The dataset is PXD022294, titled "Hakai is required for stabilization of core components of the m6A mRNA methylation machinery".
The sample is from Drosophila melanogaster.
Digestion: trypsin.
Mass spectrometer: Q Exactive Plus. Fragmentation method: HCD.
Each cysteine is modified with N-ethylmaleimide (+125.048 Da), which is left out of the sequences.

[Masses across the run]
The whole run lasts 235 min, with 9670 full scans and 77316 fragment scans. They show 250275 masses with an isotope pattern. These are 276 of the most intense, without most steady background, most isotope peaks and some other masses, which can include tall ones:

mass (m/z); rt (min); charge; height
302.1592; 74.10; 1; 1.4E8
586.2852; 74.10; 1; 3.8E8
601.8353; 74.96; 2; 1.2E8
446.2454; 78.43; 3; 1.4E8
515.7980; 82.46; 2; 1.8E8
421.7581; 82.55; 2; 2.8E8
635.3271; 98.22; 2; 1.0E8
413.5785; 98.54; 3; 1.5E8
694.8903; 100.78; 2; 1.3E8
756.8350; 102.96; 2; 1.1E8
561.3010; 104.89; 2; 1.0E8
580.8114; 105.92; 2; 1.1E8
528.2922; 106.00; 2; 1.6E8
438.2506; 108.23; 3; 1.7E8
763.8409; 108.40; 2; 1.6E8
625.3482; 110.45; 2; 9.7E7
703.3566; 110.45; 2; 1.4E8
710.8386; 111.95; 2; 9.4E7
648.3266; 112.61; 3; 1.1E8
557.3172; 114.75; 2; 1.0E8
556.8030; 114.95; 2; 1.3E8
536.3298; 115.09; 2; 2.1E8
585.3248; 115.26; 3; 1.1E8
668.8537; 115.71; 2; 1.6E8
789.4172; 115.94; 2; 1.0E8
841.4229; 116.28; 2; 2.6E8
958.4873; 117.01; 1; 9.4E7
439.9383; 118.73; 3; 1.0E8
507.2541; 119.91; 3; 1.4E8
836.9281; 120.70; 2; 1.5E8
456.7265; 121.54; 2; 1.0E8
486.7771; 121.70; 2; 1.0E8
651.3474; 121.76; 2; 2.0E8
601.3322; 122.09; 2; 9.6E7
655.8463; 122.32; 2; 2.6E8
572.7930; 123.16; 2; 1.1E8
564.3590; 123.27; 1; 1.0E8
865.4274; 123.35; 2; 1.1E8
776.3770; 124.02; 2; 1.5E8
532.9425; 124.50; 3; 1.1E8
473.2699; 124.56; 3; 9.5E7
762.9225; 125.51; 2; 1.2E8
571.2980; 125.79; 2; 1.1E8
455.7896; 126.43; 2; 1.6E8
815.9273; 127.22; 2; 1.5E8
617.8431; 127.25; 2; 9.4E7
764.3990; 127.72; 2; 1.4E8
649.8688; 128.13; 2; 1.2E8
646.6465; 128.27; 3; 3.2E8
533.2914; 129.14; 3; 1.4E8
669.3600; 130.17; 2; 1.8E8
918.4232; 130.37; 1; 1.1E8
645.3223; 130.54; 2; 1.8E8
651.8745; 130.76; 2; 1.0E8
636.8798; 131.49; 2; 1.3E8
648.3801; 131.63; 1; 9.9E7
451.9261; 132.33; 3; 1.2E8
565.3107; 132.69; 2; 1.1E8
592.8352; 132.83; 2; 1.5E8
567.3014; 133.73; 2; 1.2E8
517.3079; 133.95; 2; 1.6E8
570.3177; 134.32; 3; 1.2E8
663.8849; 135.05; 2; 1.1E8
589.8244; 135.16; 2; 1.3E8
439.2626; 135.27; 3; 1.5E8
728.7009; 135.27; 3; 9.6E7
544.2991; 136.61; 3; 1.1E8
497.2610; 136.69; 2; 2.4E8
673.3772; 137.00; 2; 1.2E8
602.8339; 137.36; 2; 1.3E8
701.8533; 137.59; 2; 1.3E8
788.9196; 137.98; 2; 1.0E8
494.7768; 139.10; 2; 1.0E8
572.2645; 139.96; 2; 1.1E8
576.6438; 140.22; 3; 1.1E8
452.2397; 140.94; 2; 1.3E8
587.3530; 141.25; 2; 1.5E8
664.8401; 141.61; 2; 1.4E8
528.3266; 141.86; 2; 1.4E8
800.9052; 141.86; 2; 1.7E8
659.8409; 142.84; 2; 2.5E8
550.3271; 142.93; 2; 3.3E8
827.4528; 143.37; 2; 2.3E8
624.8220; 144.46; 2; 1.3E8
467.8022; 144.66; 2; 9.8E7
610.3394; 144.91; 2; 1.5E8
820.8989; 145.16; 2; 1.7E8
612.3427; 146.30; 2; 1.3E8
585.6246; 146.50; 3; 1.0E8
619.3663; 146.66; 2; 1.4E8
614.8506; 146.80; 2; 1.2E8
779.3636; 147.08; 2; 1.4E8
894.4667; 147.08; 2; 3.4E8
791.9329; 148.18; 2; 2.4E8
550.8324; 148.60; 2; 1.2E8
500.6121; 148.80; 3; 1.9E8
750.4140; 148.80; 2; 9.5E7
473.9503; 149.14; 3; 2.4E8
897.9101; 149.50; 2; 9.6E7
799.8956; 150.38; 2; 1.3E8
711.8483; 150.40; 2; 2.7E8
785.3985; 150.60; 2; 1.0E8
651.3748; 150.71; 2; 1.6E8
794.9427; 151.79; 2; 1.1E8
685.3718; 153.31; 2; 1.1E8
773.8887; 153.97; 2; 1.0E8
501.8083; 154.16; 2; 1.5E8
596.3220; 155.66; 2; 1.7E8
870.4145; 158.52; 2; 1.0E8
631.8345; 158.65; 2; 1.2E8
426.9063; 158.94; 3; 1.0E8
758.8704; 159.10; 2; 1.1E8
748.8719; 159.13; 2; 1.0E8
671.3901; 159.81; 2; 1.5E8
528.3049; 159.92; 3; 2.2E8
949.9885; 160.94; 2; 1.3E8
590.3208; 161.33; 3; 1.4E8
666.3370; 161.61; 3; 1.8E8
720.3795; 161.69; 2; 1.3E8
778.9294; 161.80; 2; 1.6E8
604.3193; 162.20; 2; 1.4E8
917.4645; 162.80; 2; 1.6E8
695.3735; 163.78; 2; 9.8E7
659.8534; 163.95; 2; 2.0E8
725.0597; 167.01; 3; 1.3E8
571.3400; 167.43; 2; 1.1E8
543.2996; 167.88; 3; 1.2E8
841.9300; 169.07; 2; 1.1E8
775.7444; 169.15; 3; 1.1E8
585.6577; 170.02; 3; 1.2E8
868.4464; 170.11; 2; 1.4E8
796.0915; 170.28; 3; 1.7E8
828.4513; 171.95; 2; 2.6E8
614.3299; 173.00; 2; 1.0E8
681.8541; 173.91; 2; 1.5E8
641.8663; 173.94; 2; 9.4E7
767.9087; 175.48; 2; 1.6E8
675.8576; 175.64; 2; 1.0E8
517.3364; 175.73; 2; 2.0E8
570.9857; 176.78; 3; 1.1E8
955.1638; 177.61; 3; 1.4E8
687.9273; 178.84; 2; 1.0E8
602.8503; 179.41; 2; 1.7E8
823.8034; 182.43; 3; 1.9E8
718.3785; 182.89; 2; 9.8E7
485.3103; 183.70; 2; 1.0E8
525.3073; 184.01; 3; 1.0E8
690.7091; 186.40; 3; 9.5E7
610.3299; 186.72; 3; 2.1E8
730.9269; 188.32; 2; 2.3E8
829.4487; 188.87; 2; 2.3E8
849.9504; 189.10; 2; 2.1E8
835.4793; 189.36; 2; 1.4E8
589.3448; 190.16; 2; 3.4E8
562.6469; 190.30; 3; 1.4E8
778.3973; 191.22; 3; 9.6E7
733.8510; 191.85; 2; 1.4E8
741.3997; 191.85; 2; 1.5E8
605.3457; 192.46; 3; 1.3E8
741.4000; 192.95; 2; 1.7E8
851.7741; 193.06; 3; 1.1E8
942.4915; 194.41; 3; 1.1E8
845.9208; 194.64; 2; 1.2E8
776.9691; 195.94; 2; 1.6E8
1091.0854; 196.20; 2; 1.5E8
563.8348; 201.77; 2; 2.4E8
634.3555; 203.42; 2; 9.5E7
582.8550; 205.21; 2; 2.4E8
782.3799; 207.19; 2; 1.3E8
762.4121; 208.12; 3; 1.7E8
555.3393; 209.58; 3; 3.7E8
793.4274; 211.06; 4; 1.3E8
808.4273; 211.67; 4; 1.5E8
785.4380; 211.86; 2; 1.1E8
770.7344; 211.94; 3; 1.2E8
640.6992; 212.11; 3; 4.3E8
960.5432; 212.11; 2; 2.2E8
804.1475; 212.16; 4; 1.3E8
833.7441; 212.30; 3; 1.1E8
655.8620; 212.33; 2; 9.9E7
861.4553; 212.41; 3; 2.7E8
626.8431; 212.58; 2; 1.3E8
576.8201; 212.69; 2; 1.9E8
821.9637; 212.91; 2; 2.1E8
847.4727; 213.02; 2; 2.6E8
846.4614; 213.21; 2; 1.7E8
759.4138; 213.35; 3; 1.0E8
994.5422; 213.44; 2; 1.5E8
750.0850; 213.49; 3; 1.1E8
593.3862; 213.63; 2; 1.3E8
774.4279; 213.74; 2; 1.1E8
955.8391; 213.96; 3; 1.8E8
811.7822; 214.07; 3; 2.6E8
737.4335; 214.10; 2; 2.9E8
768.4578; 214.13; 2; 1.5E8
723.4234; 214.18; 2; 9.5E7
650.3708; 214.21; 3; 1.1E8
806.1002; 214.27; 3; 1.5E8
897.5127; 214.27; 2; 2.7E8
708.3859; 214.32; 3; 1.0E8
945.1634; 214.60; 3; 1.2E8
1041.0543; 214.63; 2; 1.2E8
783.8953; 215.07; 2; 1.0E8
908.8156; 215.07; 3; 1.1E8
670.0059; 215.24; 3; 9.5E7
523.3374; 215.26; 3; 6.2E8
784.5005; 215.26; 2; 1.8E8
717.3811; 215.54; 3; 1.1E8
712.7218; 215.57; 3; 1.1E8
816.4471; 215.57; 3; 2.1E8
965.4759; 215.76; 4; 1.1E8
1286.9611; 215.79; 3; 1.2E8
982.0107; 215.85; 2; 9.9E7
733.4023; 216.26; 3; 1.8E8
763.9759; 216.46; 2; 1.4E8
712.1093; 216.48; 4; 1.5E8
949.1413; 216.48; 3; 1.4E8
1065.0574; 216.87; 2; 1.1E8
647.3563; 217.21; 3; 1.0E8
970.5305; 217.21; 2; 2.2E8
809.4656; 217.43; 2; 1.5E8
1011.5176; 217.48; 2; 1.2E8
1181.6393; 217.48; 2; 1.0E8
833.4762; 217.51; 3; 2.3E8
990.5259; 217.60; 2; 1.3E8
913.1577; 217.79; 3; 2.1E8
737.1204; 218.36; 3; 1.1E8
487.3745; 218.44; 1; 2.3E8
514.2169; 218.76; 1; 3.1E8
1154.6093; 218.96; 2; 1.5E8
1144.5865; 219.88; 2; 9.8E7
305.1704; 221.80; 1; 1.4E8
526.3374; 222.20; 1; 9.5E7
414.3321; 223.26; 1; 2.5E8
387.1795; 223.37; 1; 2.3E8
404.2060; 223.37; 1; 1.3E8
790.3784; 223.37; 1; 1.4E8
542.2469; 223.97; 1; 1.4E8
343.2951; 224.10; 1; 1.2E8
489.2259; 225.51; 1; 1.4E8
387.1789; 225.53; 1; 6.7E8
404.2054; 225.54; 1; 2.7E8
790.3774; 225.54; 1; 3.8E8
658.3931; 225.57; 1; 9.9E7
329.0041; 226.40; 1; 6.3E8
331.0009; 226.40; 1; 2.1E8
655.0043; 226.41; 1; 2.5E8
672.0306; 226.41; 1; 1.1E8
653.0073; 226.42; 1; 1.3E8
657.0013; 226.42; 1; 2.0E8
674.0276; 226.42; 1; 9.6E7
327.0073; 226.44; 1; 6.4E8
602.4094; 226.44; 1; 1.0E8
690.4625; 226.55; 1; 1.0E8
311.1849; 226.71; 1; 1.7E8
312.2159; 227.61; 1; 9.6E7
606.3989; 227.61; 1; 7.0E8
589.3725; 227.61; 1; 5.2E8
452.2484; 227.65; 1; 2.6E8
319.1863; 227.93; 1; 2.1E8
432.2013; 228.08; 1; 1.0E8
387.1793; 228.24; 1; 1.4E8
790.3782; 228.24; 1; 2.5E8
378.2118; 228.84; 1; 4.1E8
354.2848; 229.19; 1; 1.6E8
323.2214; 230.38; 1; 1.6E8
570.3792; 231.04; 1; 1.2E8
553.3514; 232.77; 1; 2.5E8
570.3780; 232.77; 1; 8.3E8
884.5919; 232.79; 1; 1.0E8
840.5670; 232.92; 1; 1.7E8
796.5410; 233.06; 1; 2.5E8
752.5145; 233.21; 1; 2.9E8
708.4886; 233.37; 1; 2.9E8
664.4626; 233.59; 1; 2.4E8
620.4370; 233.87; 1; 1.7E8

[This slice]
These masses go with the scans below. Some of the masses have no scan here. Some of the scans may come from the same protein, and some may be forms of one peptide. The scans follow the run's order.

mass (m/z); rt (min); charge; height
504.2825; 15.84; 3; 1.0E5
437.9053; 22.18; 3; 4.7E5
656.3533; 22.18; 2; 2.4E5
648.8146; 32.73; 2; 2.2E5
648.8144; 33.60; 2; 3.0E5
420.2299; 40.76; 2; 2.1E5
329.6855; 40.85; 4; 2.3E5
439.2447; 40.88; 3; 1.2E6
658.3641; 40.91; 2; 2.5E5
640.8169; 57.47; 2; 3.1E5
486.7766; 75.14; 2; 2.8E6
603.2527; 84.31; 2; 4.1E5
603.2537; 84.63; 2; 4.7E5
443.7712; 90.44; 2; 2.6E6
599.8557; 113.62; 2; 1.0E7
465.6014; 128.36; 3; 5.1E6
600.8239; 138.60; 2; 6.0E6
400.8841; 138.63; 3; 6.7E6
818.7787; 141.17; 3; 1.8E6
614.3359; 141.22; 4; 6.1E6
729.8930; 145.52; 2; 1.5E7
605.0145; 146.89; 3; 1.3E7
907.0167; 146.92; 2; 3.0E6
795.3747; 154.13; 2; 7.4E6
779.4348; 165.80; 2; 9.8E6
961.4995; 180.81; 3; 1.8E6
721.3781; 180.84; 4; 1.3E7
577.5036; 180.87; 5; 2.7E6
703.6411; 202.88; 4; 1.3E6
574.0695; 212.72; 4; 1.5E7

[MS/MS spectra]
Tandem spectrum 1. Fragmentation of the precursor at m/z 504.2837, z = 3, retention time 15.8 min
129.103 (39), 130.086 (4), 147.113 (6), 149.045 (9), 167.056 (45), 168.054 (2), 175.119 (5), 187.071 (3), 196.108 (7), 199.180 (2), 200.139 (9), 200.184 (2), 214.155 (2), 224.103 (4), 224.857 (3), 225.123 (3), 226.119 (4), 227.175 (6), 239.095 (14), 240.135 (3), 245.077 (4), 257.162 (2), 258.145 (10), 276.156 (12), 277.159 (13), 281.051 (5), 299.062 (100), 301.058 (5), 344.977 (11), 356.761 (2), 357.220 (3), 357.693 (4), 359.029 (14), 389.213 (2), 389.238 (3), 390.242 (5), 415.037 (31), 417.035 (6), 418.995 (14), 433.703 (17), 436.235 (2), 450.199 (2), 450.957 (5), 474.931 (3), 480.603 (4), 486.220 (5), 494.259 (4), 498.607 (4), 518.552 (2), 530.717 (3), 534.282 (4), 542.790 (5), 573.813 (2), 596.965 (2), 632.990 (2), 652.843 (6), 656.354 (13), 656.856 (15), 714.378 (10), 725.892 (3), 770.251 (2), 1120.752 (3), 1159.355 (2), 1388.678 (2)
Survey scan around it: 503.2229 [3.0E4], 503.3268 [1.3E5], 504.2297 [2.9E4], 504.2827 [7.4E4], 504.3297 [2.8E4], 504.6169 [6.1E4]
Shortlist:
- AKNIQNKPEVNQK	moderate
Annotated peaks:
y1-H2O	129.103
y1-NH3	130.086
y1	147.113
b2	200.139
y2-H2O	257.162
y2-NH3	258.145
y6++	357.693
y3	389.213
y12+++	480.603
precursor-NH3+++	498.607
y9-NH3++	534.282
y9++	542.790
y11++	656.354
y11++ isotope	656.856
y6	714.378

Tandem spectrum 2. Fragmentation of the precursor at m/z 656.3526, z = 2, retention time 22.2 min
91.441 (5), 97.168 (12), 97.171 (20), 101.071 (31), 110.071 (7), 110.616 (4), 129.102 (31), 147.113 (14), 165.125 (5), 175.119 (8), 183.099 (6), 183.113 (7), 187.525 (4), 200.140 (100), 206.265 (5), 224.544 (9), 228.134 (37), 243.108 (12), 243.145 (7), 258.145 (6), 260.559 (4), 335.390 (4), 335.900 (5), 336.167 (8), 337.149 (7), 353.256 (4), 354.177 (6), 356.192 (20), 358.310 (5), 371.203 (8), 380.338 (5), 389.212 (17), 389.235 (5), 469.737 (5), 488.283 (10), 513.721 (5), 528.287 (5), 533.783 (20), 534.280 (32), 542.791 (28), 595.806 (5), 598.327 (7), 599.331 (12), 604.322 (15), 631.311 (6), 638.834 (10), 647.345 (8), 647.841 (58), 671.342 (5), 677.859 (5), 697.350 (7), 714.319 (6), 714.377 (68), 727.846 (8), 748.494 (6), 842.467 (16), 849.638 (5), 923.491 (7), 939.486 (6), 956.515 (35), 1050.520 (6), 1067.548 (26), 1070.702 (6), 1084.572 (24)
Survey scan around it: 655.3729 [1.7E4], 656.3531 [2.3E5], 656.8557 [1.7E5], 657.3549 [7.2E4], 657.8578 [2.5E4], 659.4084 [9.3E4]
Shortlist:
- NIQNKPEVNQK	very high
Annotated peaks:
immonium Q	101.071
y1-H2O	129.102
y1	147.113
a2	200.140
b2	228.134
int(QN)	243.108
int(NK)	243.145
y2-NH3	258.145
b3	356.192
y3-H2O	371.203
y3	389.212
y4	488.283
y9-H2O++	533.783
y9-NH3++	534.280
y9++	542.791
b5	598.327
y10++	599.331
precursor-H2O++	647.345
precursor-NH3++	647.841
y6-NH3	697.350
y6	714.377
y7	842.467
b8	923.491
y8-NH3	939.486
y8	956.515
y9-NH3	1067.548
y9	1084.572

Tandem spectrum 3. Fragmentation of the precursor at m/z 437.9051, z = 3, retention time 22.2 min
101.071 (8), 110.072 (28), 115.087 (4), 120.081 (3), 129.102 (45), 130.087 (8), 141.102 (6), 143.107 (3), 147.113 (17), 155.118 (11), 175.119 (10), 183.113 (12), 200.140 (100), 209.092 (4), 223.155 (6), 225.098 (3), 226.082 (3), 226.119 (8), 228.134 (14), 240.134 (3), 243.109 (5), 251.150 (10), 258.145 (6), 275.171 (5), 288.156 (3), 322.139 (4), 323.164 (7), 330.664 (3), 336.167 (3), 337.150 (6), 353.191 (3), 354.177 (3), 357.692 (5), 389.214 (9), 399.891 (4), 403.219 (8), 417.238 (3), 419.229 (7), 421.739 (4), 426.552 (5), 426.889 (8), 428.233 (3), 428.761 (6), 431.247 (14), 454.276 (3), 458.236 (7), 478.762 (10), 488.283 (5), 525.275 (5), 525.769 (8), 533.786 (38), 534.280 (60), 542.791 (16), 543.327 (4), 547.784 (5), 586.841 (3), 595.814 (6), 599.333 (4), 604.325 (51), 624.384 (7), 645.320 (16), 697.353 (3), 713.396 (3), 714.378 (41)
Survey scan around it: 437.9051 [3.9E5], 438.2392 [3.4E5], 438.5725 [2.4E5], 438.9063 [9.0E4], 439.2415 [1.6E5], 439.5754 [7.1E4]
Same neutral mass as scan 2, in a different charge state and at about the same time. The peaks in common include scan 2's b2, y1, y3, y4, y6, y9++ and y10++.
Shortlist:
- NIQNKPEVNQK	very high
Annotated peaks:
immonium Q	101.071
y1-H2O	129.102
y1-NH3	130.087
y1	147.113
a2	200.140
b2	228.134
int(QN)	243.109
y2-NH3	258.145
y2	275.171
y6++	357.692
y3	389.214
y10+++	399.891
y7++	421.739
y8++	478.762
y4	488.283
y9-H2O++	533.786
y9-NH3++	534.280
y9++	542.791
y10++	599.333
y6-NH3	697.353
y6	714.378

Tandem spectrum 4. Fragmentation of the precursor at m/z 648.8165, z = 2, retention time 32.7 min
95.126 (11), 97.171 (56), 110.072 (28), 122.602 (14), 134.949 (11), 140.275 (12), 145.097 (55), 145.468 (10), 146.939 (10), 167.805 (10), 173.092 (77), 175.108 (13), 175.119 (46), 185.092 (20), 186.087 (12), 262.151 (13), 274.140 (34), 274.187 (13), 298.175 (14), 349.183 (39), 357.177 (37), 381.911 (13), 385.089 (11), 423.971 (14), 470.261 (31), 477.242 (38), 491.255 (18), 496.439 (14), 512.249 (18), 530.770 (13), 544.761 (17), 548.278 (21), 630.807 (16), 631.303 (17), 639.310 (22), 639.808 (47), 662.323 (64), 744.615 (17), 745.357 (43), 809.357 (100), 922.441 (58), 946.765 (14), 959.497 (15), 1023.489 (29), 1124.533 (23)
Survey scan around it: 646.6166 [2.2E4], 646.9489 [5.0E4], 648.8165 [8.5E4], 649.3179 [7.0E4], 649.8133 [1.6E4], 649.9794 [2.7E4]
Shortlist:
- TATTLM(ox)NAQSSR	very high
Annotated peaks:
a2	145.097
b2	173.092
y1	175.119
int(NA)	186.087
y2	262.151
b3	274.140
y3	349.183
b4-H2O	357.177
b5-H2O	470.261
y4	477.242
y9++	512.249
y5	548.278
precursor-H2O++	639.808
y6	662.323
y7-CH4SO	745.357
y7	809.357
y8	922.441
y9-CH4SO	959.497
y9	1023.489
y10	1124.533

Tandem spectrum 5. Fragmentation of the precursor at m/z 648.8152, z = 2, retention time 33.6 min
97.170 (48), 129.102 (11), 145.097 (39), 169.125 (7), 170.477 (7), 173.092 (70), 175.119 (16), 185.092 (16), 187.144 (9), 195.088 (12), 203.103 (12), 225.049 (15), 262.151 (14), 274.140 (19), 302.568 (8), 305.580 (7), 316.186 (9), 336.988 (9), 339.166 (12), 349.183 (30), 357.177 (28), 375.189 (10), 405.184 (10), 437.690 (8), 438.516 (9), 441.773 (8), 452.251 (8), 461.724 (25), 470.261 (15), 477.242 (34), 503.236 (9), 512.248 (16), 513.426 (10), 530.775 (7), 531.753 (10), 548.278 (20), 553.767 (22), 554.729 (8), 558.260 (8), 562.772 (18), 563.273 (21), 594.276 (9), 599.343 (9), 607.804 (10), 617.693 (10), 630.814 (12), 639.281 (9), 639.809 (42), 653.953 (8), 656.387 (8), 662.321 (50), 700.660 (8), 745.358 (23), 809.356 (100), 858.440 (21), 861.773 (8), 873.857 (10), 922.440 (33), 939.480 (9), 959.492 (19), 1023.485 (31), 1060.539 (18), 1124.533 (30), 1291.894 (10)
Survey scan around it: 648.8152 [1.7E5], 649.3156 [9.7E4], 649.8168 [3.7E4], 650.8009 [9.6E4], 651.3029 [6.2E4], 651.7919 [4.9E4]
Same precursor as scan 4. The peaks in common include scan 4's y4, y5, y6, y7, y8, y9, y9++ and y10.
Shortlist:
- TATTLM(ox)NAQSSR	very high
Annotated peaks:
a2	145.097
b2	173.092
y1	175.119
int(TT-H2O)	185.092
int(TT)	203.103
y2	262.151
b3	274.140
int(TTL)	316.186
y3	349.183
b4-H2O	357.177
b4	375.189
y7++	405.184
y8++	461.724
b5-H2O	470.261
y4	477.242
y9++	512.248
y10-CH4SO++	530.775
y5	548.278
y10-H2O++	553.767
y10++	562.772
y10++ isotope	563.273
precursor-H2O++	639.809
y6	662.321
y7-CH4SO	745.358
y7	809.356
y8-CH4SO	858.440
y8	922.440
y9-CH4SO	959.492
y9	1023.485
y10-CH4SO	1060.539
y10	1124.533

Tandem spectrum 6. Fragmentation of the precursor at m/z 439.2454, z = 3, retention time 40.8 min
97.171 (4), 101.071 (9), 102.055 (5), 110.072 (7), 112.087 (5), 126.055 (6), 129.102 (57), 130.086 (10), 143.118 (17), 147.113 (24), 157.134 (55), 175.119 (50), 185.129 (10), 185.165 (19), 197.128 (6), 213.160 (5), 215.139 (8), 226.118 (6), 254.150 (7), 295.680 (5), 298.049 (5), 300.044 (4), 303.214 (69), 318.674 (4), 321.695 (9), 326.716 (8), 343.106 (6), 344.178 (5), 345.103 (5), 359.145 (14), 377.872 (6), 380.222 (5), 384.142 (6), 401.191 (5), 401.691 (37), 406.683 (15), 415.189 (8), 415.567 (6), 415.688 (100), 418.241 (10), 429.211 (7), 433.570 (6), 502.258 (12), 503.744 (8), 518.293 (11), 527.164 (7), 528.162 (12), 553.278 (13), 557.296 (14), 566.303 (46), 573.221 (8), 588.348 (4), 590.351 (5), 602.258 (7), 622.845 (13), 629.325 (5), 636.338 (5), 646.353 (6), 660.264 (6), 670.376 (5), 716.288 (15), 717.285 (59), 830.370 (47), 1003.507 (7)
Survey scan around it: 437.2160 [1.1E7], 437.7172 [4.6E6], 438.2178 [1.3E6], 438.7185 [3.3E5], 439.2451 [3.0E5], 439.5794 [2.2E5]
Shortlist:
- ALKDELQNKEK	very high
Annotated peaks:
immonium Q	101.071
immonium E	102.055
y1-H2O	129.102
y1-NH3	130.086
y1	147.113
a2	157.134
b2	185.129
y9+++	377.872
y6++	380.222
y10+++	415.567
precursor-NH3+++	433.570
y8++	502.258
y4	518.293
b5	557.296
y9++	566.303
y10++	622.845
y5-NH3	629.325
y5	646.353
b6	670.376
y8	1003.507

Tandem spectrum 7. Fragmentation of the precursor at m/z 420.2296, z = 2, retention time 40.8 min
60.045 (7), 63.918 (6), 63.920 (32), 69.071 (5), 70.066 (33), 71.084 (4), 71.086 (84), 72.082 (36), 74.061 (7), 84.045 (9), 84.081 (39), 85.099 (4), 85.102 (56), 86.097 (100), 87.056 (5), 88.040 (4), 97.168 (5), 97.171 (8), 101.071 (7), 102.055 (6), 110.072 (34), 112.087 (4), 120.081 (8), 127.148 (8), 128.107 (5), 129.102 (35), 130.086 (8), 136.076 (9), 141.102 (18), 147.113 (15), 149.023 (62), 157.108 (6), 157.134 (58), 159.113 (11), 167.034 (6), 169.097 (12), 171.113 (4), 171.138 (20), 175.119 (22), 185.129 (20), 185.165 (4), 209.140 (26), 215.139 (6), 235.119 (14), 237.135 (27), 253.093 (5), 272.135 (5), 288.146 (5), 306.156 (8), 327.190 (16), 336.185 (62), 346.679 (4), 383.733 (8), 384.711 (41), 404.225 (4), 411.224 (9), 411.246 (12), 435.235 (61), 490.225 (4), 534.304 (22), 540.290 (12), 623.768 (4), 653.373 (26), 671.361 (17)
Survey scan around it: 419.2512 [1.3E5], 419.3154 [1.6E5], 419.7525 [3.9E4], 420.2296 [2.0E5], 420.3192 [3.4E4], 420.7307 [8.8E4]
Shortlist:
- APHVPYR	high
Annotated peaks:
immonium P	70.066
immonium V	72.082
immonium H	110.072
immonium R-NH3	112.087
immonium Y	136.076
a2	141.102
y1-H2O	157.108
b2	169.097
y1	175.119
b3-H2O	288.146
b3	306.156
y5++	336.185
y6++	384.711
precursor-H2O++	411.224
y3	435.235
y4	534.304
y5	671.361

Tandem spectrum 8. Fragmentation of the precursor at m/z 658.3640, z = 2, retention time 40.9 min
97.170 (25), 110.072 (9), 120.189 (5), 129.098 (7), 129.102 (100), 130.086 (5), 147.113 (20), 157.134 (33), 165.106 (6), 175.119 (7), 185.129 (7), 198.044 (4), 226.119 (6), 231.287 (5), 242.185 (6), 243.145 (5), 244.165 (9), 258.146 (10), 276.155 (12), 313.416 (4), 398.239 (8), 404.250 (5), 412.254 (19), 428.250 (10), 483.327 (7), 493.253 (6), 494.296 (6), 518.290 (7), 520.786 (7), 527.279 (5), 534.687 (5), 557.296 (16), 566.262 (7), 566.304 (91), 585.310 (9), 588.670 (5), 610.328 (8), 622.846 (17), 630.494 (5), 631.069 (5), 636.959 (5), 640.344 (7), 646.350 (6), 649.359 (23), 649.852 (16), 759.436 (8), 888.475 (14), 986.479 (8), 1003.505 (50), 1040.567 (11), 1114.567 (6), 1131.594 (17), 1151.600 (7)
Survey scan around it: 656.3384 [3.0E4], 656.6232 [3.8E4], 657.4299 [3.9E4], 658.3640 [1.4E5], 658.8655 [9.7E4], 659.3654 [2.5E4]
Same neutral mass as scan 6, in a different charge state and at about the same time. Recurring here: that scan's b2, b5, y1, y4, y5, y8, y9++ and y10++.
Shortlist:
- ALKDELQNKEK	very high
Annotated peaks:
y1-H2O	129.102
y1-NH3	130.086
y1	147.113
a2	157.134
b2	185.129
int(LK)	242.185
int(NK)	243.145
y2-H2O	258.146
y2	276.155
y3	404.250
b4	428.250
y8-H2O++	493.253
y4	518.290
b9++	520.786
b5	557.296
y9++	566.304
b10++	585.310
y10++	622.846
y5	646.350
precursor-H2O++	649.359
precursor-NH3++	649.852
y6	759.436
y7	888.475
y8-NH3	986.479
y8	1003.505
b9	1040.567
y9-NH3	1114.567
y9	1131.594
b10-H2O	1151.600

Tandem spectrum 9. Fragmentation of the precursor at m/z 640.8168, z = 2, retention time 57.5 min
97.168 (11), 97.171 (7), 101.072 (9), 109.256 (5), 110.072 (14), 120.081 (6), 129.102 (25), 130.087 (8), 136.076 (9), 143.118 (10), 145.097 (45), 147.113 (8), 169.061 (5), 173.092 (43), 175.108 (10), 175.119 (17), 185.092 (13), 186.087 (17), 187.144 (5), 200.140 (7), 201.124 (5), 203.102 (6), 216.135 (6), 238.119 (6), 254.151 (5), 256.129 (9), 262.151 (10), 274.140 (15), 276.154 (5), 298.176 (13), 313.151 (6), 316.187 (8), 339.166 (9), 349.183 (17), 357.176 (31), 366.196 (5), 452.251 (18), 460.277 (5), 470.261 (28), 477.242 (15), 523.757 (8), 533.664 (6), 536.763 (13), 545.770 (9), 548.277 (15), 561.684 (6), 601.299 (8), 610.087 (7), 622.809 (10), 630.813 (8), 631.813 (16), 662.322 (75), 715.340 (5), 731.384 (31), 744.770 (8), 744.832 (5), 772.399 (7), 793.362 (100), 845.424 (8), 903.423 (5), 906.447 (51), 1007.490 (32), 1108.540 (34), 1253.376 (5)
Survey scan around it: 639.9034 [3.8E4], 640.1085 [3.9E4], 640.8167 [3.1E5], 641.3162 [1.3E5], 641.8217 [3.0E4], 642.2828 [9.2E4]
Compared with scan 5, this peptide measures about 16.00 Da lighter. The peaks in common include that scan's b2, b3, y1, y2, y3, y4, y5 and y6. Moved by the same mass: scan 5's y7 to 793.362, y8 to 906.447, y9 to 1007.490, y10 to 1108.540.
Shortlist:
- TATTLMNAQSSR	very high
Annotated peaks:
immonium Q	101.072
a2	145.097
b2	173.092
int(TT-CO)	175.108
y1	175.119
int(TT-H2O)	185.092
int(NA)	186.087
int(TT)	203.102
b3-H2O	256.129
y2	262.151
b3	274.140
int(TTL-H2O)	298.176
int(TTL)	316.187
y3	349.183
b4-H2O	357.176
b5-H2O	470.261
y4	477.242
y10-H2O++	545.770
y5	548.277
b6-H2O	601.299
precursor-H2O++	631.813
y6	662.322
b7-H2O	715.340
y7	793.362
y8	906.447
y9	1007.490
y10	1108.540

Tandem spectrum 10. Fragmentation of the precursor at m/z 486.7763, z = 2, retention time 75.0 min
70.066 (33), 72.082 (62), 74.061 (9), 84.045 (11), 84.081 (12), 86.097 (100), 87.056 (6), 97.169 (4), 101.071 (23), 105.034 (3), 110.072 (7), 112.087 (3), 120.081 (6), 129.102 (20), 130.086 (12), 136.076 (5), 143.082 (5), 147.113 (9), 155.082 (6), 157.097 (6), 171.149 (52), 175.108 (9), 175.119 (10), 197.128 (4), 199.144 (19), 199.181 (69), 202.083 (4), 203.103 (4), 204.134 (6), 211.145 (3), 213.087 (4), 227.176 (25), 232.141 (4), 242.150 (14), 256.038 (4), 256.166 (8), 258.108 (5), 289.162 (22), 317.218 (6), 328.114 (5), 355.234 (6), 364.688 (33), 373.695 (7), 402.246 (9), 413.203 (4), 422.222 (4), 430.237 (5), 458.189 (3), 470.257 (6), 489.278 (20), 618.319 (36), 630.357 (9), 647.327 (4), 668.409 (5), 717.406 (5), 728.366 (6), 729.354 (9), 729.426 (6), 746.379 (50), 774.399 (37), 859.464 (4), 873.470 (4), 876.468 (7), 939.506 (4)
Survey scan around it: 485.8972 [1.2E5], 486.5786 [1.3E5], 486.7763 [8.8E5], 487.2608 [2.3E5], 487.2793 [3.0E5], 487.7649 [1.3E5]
Shortlist:
- LLQESLGGR	very high
Annotated peaks:
immonium E-H2O	84.045
immonium L/I	86.097
immonium Q	101.071
immonium R-NH3	112.087
y1	175.119
a2	199.181
b2	227.176
y2	232.141
int(LQ)	242.150
int(QE)	258.108
y3	289.162
b3	355.234
y7-H2O++	364.688
y7++	373.695
y4	402.246
y8++	430.237
y5	489.278
y6	618.319
y7-H2O	728.366
y7-NH3	729.354
y7	746.379
y8	859.464

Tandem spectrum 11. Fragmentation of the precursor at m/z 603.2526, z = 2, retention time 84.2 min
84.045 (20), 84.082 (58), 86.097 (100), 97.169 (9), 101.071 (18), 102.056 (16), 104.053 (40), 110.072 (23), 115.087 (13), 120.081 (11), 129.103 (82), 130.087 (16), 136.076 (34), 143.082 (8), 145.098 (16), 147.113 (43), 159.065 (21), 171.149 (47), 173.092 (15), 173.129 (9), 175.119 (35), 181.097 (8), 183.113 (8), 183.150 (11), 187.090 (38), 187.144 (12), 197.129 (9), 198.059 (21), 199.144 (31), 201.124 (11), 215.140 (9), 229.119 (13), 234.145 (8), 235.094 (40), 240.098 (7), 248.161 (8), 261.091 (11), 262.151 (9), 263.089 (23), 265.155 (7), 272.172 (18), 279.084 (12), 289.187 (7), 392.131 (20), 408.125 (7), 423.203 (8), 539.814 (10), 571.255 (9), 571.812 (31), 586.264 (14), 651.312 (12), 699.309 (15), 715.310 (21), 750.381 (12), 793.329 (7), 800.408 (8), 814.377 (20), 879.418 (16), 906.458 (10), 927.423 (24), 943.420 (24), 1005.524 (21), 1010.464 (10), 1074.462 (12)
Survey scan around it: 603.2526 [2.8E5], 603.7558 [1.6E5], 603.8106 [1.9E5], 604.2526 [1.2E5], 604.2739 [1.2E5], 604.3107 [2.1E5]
Shortlist:
- MMEVEYTM(ox)R	very high
Annotated peaks:
immonium E-H2O	84.045
immonium E	102.056
immonium M	104.053
immonium Y	136.076
y1	175.119
a2	235.094
b2	263.089
b3	392.131
y3	423.203
precursor-CH4SO++	571.255
y4	586.264
y5-CH4SO	651.312
y5	715.310
y6-CH4SO	750.381
y6	814.377
y7-CH4SO	879.418
y7	943.420
y8-CH4SO	1010.464
y8	1074.462

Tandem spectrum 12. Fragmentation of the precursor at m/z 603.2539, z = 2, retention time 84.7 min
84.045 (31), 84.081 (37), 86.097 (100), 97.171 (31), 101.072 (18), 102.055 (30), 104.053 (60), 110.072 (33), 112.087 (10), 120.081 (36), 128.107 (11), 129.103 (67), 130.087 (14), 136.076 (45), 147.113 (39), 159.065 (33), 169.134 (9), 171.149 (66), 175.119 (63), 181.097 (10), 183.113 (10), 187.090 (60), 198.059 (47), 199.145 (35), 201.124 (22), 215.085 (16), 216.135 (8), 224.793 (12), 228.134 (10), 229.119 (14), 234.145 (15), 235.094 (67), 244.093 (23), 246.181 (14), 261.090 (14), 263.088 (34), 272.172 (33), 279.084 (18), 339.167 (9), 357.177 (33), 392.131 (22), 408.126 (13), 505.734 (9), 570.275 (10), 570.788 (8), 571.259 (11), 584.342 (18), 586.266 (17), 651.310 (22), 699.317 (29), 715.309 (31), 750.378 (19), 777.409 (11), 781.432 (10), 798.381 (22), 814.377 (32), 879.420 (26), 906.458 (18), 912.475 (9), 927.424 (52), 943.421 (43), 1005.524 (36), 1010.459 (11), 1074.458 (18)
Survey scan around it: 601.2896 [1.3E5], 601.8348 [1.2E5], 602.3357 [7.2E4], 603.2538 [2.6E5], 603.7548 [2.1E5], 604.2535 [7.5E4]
Same precursor as scan 11 and at about the same time. Recurring here: scan 11's b2, b3, y1, y4, y5, y6, y7 and y8.
Shortlist:
- MMEVEYTM(ox)R	high
Annotated peaks:
immonium E-H2O	84.045
immonium E	102.055
immonium M	104.053
immonium R-NH3	112.087
immonium Y	136.076
y1	175.119
a2	235.094
b2	263.088
b3	392.131
precursor-CH4SO++	571.259
y4	586.266
y5-CH4SO	651.310
y5	715.309
y6-CH4SO	750.378
y6	814.377
y7-CH4SO	879.420
y7	943.421
y8-CH4SO	1010.459
y8	1074.458

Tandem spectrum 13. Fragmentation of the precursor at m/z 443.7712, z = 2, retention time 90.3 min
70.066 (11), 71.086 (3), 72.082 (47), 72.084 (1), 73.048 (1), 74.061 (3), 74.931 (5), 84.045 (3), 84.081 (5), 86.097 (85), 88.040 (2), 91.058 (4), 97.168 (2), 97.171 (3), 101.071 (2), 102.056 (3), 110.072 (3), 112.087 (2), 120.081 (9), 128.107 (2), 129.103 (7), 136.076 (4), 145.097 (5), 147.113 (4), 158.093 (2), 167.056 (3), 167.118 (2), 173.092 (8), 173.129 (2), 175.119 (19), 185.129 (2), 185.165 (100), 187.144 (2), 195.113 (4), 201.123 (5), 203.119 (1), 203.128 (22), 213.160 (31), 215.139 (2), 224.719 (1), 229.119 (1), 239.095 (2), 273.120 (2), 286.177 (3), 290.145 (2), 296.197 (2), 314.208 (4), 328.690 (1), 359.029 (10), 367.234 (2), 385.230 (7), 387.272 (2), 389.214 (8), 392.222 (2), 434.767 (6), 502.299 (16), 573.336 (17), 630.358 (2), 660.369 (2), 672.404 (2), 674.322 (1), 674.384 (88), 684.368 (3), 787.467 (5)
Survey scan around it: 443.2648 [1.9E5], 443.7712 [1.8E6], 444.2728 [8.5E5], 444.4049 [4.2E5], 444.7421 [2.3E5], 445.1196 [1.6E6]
Shortlist:
- VITALVDR	very high
Annotated peaks:
immonium V	72.082
immonium T	74.061
immonium L/I	86.097
immonium D	88.040
immonium R-NH3	112.087
int(TA-CO)	145.097
y1-NH3	158.093
int(TA)	173.092
y1	175.119
int(AL)	185.129
a2	185.165
int(IT-CO)	187.144
b2	213.160
int(IT)	215.139
y2-NH3	273.120
int(ITA)	286.177
y2	290.145
b3-H2O	296.197
b3	314.208
y6-H2O++	328.690
b4-H2O	367.234
y7-H2O++	385.230
y3	389.214
precursor-H2O++	434.767
y4	502.299
y5	573.336
y6	674.384
y7	787.467

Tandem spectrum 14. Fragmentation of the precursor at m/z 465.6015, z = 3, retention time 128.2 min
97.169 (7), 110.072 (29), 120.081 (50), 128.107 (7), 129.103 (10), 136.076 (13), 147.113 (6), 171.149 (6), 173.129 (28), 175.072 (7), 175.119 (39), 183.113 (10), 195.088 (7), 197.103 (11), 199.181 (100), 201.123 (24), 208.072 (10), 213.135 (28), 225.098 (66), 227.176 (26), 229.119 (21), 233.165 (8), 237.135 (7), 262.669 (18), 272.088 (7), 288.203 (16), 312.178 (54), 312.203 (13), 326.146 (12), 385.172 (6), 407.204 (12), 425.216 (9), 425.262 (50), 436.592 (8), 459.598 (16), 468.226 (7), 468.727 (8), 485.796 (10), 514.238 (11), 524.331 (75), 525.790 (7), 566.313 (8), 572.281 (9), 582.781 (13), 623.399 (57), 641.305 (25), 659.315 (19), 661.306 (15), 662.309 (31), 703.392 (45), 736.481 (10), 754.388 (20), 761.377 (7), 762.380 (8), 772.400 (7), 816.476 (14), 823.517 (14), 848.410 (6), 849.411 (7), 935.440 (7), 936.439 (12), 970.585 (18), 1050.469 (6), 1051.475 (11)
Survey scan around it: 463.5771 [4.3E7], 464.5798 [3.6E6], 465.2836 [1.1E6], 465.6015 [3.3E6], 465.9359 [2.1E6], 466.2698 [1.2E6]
Shortlist:
- SHTVFSIVVHIR	very high
Annotated peaks:
immonium H	110.072
immonium F	120.081
int(TV-CO)	173.129
y1	175.119
int(TV-H2O)	183.113
a2	197.103
int(TV)	201.123
y3++	213.135
b2	225.098
int(VH)	237.135
y4++	262.669
y2	288.203
y5++	312.203
b3	326.146
b4-H2O	407.204
b4	425.216
y3	425.262
y11+++	436.592
precursor-H2O+++	459.598
y8++	485.796
y4	524.331
b5	572.281
y5	623.399
b6-H2O	641.305
b6	659.315
y6	736.481
b7-H2O	754.388
b7	772.400
y7	823.517
y8	970.585

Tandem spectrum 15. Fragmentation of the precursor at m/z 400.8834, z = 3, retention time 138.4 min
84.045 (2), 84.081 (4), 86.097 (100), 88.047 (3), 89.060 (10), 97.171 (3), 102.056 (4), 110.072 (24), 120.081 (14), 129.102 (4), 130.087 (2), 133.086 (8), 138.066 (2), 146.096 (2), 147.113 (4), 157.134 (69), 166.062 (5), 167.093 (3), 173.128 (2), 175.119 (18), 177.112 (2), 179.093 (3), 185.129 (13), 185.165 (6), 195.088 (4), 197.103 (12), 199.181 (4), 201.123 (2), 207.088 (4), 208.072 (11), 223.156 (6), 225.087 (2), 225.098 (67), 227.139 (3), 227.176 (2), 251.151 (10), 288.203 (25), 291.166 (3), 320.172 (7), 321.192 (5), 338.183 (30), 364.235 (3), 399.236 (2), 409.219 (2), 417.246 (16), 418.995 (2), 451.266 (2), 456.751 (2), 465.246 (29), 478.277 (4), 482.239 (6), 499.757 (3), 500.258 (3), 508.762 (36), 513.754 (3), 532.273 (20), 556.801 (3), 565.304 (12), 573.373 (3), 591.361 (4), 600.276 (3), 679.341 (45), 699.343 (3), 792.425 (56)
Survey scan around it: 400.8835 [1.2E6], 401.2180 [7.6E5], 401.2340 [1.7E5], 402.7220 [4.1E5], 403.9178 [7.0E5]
Shortlist:
- ALSHLFDELR	very high
Annotated peaks:
immonium E-H2O	84.045
immonium L/I	86.097
immonium E	102.056
immonium H	110.072
immonium F	120.081
a2	157.134
int(LS-CO)	173.128
y1	175.119
b2	185.129
int(SH-CO)	197.103
int(LS)	201.123
int(SH-H2O)	207.088
int(HL-CO)	223.156
int(SH)	225.098
int(HL)	251.151
y2	288.203
int(LSH-H2O)	320.172
int(LSH)	338.183
y3-H2O	399.236
b4	409.219
y3	417.246
int(LSHL)	451.266
y7++	465.246
y8-H2O++	499.757
y8-H2O++ isotope	500.258
y8++	508.762
y4	532.273
y9++	565.304
y5	679.341
y6	792.425

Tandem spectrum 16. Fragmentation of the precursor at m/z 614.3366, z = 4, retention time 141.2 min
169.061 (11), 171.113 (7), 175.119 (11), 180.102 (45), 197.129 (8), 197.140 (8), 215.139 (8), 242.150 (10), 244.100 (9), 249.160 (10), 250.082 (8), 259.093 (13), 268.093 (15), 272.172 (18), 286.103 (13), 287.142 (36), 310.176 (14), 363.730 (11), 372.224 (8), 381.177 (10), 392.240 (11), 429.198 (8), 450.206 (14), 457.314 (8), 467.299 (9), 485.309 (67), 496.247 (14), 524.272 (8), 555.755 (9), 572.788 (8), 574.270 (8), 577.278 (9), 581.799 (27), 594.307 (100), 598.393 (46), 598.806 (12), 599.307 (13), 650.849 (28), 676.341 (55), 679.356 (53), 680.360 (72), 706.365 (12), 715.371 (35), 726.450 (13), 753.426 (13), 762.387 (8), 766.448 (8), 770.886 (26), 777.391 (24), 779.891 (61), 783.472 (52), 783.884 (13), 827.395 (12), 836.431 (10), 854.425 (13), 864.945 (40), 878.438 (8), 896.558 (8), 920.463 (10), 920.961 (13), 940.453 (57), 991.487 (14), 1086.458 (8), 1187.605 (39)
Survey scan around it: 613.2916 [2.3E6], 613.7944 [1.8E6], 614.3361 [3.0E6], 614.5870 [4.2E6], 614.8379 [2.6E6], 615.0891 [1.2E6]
Shortlist:
- KGSVIIQGLEEIPVHSKDDVYK	very high
Annotated peaks:
int(GL)	171.113
int(PV)	197.129
int(IQ)	242.150
int(EE)	259.093
y2	310.176
b7++	363.730
b4	372.224
b8++	392.240
int(GLEE)	429.198
a5	457.314
b5-H2O	467.299
b5	485.309
y8++	496.247
y4	524.272
y10++	594.307
b6	598.393
y11++	650.849
y12-H2O++	706.365
y12++	715.371
b7	726.450
b8-NH3	766.448
y13-H2O++	770.886
y13++	779.891
b8	783.472
y14++	836.431
y7	854.425
y15++	864.945
b9	896.558
y16-NH3++	920.463
y16-NH3++ isotope	920.961
y8	991.487
y10	1187.605

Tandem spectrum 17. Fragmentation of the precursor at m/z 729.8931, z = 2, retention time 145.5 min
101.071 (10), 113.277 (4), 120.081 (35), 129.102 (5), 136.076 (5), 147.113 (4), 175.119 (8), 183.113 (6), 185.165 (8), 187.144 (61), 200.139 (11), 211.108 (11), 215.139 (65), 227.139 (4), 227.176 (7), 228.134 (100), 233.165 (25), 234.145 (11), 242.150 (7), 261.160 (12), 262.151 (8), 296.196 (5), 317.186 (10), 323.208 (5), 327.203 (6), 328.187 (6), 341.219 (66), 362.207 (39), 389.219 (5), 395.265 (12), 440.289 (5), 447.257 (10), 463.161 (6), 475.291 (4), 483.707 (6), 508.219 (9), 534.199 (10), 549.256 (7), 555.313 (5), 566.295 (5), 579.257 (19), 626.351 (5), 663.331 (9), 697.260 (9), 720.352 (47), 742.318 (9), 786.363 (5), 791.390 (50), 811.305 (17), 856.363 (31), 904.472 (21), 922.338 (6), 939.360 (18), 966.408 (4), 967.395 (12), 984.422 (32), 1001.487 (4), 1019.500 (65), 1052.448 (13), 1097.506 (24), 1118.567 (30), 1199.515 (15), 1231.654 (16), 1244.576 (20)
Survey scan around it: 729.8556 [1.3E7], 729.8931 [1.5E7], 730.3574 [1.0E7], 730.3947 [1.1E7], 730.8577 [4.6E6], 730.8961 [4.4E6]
Shortlist:
- LNLVDLAGSENVSK	very high
Annotated peaks:
y1-H2O	129.102
y1	147.113
a2	200.139
b2-NH3	211.108
b2	228.134
y2	234.145
int(LAG)	242.150
b3-H2O	323.208
int(NLV)	327.203
int(LVD)	328.187
b3	341.219
b4	440.289
y4	447.257
b5	555.313
y6	663.331
y7	720.352
y8	791.390
y9	904.472
y10-H2O	1001.487
y10	1019.500
y11	1118.567
y12	1231.654

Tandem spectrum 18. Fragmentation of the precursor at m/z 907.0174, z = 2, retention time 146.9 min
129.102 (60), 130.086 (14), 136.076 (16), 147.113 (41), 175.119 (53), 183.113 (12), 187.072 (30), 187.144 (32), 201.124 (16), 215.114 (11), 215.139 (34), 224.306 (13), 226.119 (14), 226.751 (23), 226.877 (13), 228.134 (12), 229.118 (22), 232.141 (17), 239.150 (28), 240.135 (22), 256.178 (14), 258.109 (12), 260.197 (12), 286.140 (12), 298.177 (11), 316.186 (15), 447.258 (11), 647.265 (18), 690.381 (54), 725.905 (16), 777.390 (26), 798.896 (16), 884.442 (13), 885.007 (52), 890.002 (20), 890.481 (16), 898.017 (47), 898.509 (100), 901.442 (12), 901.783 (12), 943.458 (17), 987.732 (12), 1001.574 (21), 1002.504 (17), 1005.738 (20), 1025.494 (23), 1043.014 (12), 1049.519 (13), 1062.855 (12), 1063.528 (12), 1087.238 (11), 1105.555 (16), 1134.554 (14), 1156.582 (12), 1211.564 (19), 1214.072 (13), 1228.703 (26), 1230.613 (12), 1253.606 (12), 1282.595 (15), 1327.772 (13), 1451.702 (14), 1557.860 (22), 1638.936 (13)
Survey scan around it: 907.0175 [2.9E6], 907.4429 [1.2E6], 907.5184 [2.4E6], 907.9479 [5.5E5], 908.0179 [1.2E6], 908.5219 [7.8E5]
Shortlist:
- VRETVNINQSLLTLGR	high
Annotated peaks:
y1	175.119
y2-NH3	215.114
y2	232.141
b2-NH3	239.150
b2	256.178
b13-H2O++	725.905
precursor-H2O++	898.017
precursor-NH3++	898.509
y9	1001.574
y11	1228.703
y12	1327.772
y14	1557.860

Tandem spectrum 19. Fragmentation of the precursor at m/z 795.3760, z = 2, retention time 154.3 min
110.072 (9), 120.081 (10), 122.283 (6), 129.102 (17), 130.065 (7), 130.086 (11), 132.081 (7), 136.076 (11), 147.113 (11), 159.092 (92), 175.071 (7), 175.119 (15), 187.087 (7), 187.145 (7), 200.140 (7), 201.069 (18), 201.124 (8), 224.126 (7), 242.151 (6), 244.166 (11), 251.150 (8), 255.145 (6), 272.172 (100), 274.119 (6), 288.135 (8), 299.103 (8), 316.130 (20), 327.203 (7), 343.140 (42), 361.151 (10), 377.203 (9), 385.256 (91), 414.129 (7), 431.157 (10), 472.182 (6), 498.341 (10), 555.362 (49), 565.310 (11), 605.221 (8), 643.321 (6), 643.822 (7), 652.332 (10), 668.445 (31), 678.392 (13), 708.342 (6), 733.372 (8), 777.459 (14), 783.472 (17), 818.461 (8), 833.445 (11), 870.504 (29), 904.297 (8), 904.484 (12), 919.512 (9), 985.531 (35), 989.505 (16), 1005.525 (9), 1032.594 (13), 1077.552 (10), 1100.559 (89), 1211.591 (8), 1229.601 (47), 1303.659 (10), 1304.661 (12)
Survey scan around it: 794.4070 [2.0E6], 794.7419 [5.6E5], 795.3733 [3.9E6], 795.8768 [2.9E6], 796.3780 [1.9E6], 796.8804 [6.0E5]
Shortlist:
- SSWEDDSDIGIIPR	very high
Annotated peaks:
immonium W	159.092
b2	175.071
y1	175.119
y2-NH3	255.145
y2	272.172
int(SW)	274.119
int(WE-CO)	288.135
int(WE)	316.130
b3-H2O	343.140
b3	361.151
y3	385.256
int(WED)	431.157
b4-H2O	472.182
y4	498.341
y5	555.362
b5	605.221
y6	668.445
y12++	708.342
y7	783.472
y8	870.504
b8-H2O	904.297
y9	985.531
y10	1100.559
y11-H2O	1211.591
y11	1229.601

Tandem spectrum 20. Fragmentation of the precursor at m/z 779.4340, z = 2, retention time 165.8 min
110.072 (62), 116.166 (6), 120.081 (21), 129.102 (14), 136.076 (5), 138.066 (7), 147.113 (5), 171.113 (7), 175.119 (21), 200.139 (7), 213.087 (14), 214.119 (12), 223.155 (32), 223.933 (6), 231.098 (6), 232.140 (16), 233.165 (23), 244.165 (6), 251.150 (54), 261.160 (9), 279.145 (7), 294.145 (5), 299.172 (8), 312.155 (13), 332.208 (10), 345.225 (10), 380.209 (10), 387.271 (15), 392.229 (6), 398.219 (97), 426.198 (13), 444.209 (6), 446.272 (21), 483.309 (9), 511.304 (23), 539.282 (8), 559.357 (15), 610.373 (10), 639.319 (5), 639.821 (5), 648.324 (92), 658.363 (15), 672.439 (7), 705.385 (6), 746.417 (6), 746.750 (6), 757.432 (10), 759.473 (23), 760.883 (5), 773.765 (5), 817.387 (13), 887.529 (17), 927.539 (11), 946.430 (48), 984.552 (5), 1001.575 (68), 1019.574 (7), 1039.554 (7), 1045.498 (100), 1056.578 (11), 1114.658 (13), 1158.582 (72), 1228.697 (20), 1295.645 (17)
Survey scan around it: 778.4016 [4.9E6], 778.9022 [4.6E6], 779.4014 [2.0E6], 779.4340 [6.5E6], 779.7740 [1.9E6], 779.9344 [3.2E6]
Compared with scan 18, the neutral mass is about 255.17 Da lighter. Shared peaks include that scan's y1, y2, y9 and y11.
Shortlist:
- ETVNINQSLLTLGR	very high
Annotated peaks:
y1	175.119
b2-H2O	213.087
b2	231.098
y2	232.140
b3-H2O	312.155
y3	345.225
b4-H2O	426.198
b4	444.209
y4	446.272
b5-H2O	539.282
y5	559.357
y6	672.439
y7	759.473
y8	887.529
y9-NH3	984.552
y9	1001.575
y10	1114.658
y11	1228.697

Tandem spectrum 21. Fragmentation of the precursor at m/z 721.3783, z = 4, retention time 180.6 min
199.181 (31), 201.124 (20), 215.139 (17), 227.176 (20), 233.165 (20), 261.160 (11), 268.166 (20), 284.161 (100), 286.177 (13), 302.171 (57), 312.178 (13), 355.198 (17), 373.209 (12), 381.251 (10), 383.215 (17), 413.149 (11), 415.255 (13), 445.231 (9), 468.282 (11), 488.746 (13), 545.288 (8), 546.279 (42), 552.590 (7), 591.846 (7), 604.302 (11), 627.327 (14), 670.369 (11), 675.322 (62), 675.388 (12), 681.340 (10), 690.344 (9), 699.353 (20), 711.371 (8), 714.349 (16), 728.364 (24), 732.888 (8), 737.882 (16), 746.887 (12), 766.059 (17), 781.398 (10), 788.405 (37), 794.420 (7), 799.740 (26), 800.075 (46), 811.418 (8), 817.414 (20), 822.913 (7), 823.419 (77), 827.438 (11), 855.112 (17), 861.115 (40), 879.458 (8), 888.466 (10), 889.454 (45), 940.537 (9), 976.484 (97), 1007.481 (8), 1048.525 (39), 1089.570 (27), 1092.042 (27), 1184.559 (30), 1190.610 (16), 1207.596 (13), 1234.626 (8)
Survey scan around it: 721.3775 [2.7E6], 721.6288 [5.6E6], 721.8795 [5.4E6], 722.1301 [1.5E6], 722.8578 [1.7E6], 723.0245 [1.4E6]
Shortlist:
- TSIIATISPGHKDIEETLSTLEYAHR	very high
Annotated peaks:
int(II-CO)	199.181
int(SI)	201.124
int(TI)	215.139
int(II)	227.176
int(IAT-H2O)	268.166
b3-H2O	284.161
int(IAT)	286.177
b3	302.171
y2	312.178
int(ISPG)	355.198
int(ATIS)	373.209
y3	383.215
b4	415.255
y7++	445.231
b5-H2O	468.282
y8++	488.746
y9++	545.288
y4	546.279
y5	675.322
y18+++	699.353
y19+++	728.364
y20+++	766.059
y13++	781.398
y6	788.405
y21+++	799.740
y21+++ isotope	800.075
y22+++	823.419
y23+++	861.115
b17-H2O++	888.466
y7	889.454
y8	976.484
y18++	1048.525
y9	1089.570
y19++	1092.042
y10	1190.610
y22++	1234.626

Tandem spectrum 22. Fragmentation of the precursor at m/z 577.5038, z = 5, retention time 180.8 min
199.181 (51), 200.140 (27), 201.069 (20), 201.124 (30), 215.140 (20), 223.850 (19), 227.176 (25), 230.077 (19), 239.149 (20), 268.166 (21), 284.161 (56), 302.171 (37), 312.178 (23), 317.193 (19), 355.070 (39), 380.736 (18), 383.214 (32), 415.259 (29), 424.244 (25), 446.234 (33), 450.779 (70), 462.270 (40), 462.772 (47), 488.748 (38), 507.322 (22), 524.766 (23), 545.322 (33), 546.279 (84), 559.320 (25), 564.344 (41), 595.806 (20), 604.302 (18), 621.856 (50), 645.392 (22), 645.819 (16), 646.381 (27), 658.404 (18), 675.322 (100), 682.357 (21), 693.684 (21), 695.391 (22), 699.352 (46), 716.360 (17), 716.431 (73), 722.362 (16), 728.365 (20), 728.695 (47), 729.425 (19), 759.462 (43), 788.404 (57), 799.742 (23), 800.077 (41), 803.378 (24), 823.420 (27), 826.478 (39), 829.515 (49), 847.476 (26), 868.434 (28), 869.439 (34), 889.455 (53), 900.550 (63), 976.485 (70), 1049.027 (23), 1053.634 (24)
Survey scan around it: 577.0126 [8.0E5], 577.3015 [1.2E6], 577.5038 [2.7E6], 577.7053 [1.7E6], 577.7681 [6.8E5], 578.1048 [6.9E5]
Shortlist:
- TSIIATISPGHKDIEETLSTLEYAHR picked at isotope +1	very high
Annotated peaks:
b3-H2O	284.161
b3	302.171
y2	312.178
y3	383.214
b4	415.259
y8++	488.748
y4	546.279
y5	675.322
y18+++	699.352
y19+++	728.365
y19+++ isotope	728.695
y6	788.404
y21+++	799.742
y21+++ isotope	800.077
y22+++	823.420
y7	889.455
y8	976.485

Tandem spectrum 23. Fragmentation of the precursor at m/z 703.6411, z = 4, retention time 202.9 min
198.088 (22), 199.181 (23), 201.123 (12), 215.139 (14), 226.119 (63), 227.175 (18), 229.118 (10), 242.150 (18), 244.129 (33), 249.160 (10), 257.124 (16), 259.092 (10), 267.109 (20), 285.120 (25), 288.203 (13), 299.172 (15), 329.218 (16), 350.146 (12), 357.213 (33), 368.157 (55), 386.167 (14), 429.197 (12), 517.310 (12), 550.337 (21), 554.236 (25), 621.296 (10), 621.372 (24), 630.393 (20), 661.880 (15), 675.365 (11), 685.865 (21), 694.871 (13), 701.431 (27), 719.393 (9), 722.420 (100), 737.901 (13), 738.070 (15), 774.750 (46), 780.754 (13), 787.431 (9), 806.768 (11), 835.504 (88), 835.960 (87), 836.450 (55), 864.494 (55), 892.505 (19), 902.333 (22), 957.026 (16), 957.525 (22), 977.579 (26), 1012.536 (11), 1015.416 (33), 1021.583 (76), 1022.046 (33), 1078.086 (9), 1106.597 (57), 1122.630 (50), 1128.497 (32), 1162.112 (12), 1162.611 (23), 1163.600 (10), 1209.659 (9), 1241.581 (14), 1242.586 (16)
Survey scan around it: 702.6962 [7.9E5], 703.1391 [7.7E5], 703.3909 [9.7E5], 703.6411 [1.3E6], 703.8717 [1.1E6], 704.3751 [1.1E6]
Shortlist:
- GSVIIQGLEEIPVHSKDDVYKLLEK picked at isotope +2	high
Annotated peaks:
b3-H2O	226.119
b3	244.129
int(IQG)	299.172
a4	329.218
b4	357.213
int(GLEE)	429.197
y12++	737.901
y19+++	738.070
y20+++	780.754
y13++	787.431
y14++	835.960
y15++	892.505
y16++	957.026
y16++ isotope	957.525
y17-H2O++	1012.536
y18++	1078.086
y19++	1106.597
y20-NH3++	1162.112
y20-NH3++ isotope	1162.611

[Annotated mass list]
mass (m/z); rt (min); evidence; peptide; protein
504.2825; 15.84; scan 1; AKNIQNKPEVNQK (uncertain); Klp61F, if the peptide is right
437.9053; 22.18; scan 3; NIQNKPEVNQK; Klp61F
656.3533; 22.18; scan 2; NIQNKPEVNQK; Klp61F
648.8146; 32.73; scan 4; TATTLM(ox)NAQSSR; Klp61F
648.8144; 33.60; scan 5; TATTLM(ox)NAQSSR; Klp61F
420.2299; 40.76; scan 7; APHVPYR; Klp61F
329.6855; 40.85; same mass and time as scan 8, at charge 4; ALKDELQNKEK; Klp61F
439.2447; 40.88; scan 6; ALKDELQNKEK; Klp61F
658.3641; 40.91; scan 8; ALKDELQNKEK; Klp61F
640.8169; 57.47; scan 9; TATTLMNAQSSR; Klp61F
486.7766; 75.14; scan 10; LLQESLGGR; Klp61F
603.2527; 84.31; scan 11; MMEVEYTM(ox)R; Klp61F
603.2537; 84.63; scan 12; MMEVEYTM(ox)R; Klp61F
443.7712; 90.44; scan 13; VITALVDR; Klp61F
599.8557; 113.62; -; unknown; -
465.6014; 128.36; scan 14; SHTVFSIVVHIR; Klp61F
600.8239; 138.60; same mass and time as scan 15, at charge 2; ALSHLFDELR; Klp61F
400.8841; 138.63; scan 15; ALSHLFDELR; Klp61F
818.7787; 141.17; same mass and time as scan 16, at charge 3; KGSVIIQGLEEIPVHSKDDVYK; Klp61F
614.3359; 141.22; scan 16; KGSVIIQGLEEIPVHSKDDVYK; Klp61F
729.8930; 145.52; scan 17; LNLVDLAGSENVSK; Klp61F
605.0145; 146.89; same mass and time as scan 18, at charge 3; VRETVNINQSLLTLGR; Klp61F
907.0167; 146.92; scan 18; VRETVNINQSLLTLGR; Klp61F
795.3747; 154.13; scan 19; SSWEDDSDIGIIPR; Klp61F
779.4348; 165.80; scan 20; ETVNINQSLLTLGR; Klp61F
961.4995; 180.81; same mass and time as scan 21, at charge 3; TSIIATISPGHKDIEETLSTLEYAHR; Klp61F
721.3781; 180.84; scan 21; TSIIATISPGHKDIEETLSTLEYAHR; Klp61F
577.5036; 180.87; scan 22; TSIIATISPGHKDIEETLSTLEYAHR picked at isotope +1; Klp61F
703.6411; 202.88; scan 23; GSVIIQGLEEIPVHSKDDVYKLLEK picked at isotope +2; Klp61F
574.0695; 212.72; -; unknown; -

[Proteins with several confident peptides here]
- Scans 2, 3, 4, 5, 6, 7, 8, 9, 10, 11, 12, 13, 14, 15, 16, 17, 18, 19, 20, 21, 22 and 23: 16 peptides of Kinesin-like protein Klp61F (Klp61F, P46863). These scans cover residues 123-155, 187-212, 219-242, 257-270, 279-309, 316-324, 327-352, 355-365 and 425-435 of its 1066 residues. Scan 1 may belong here too.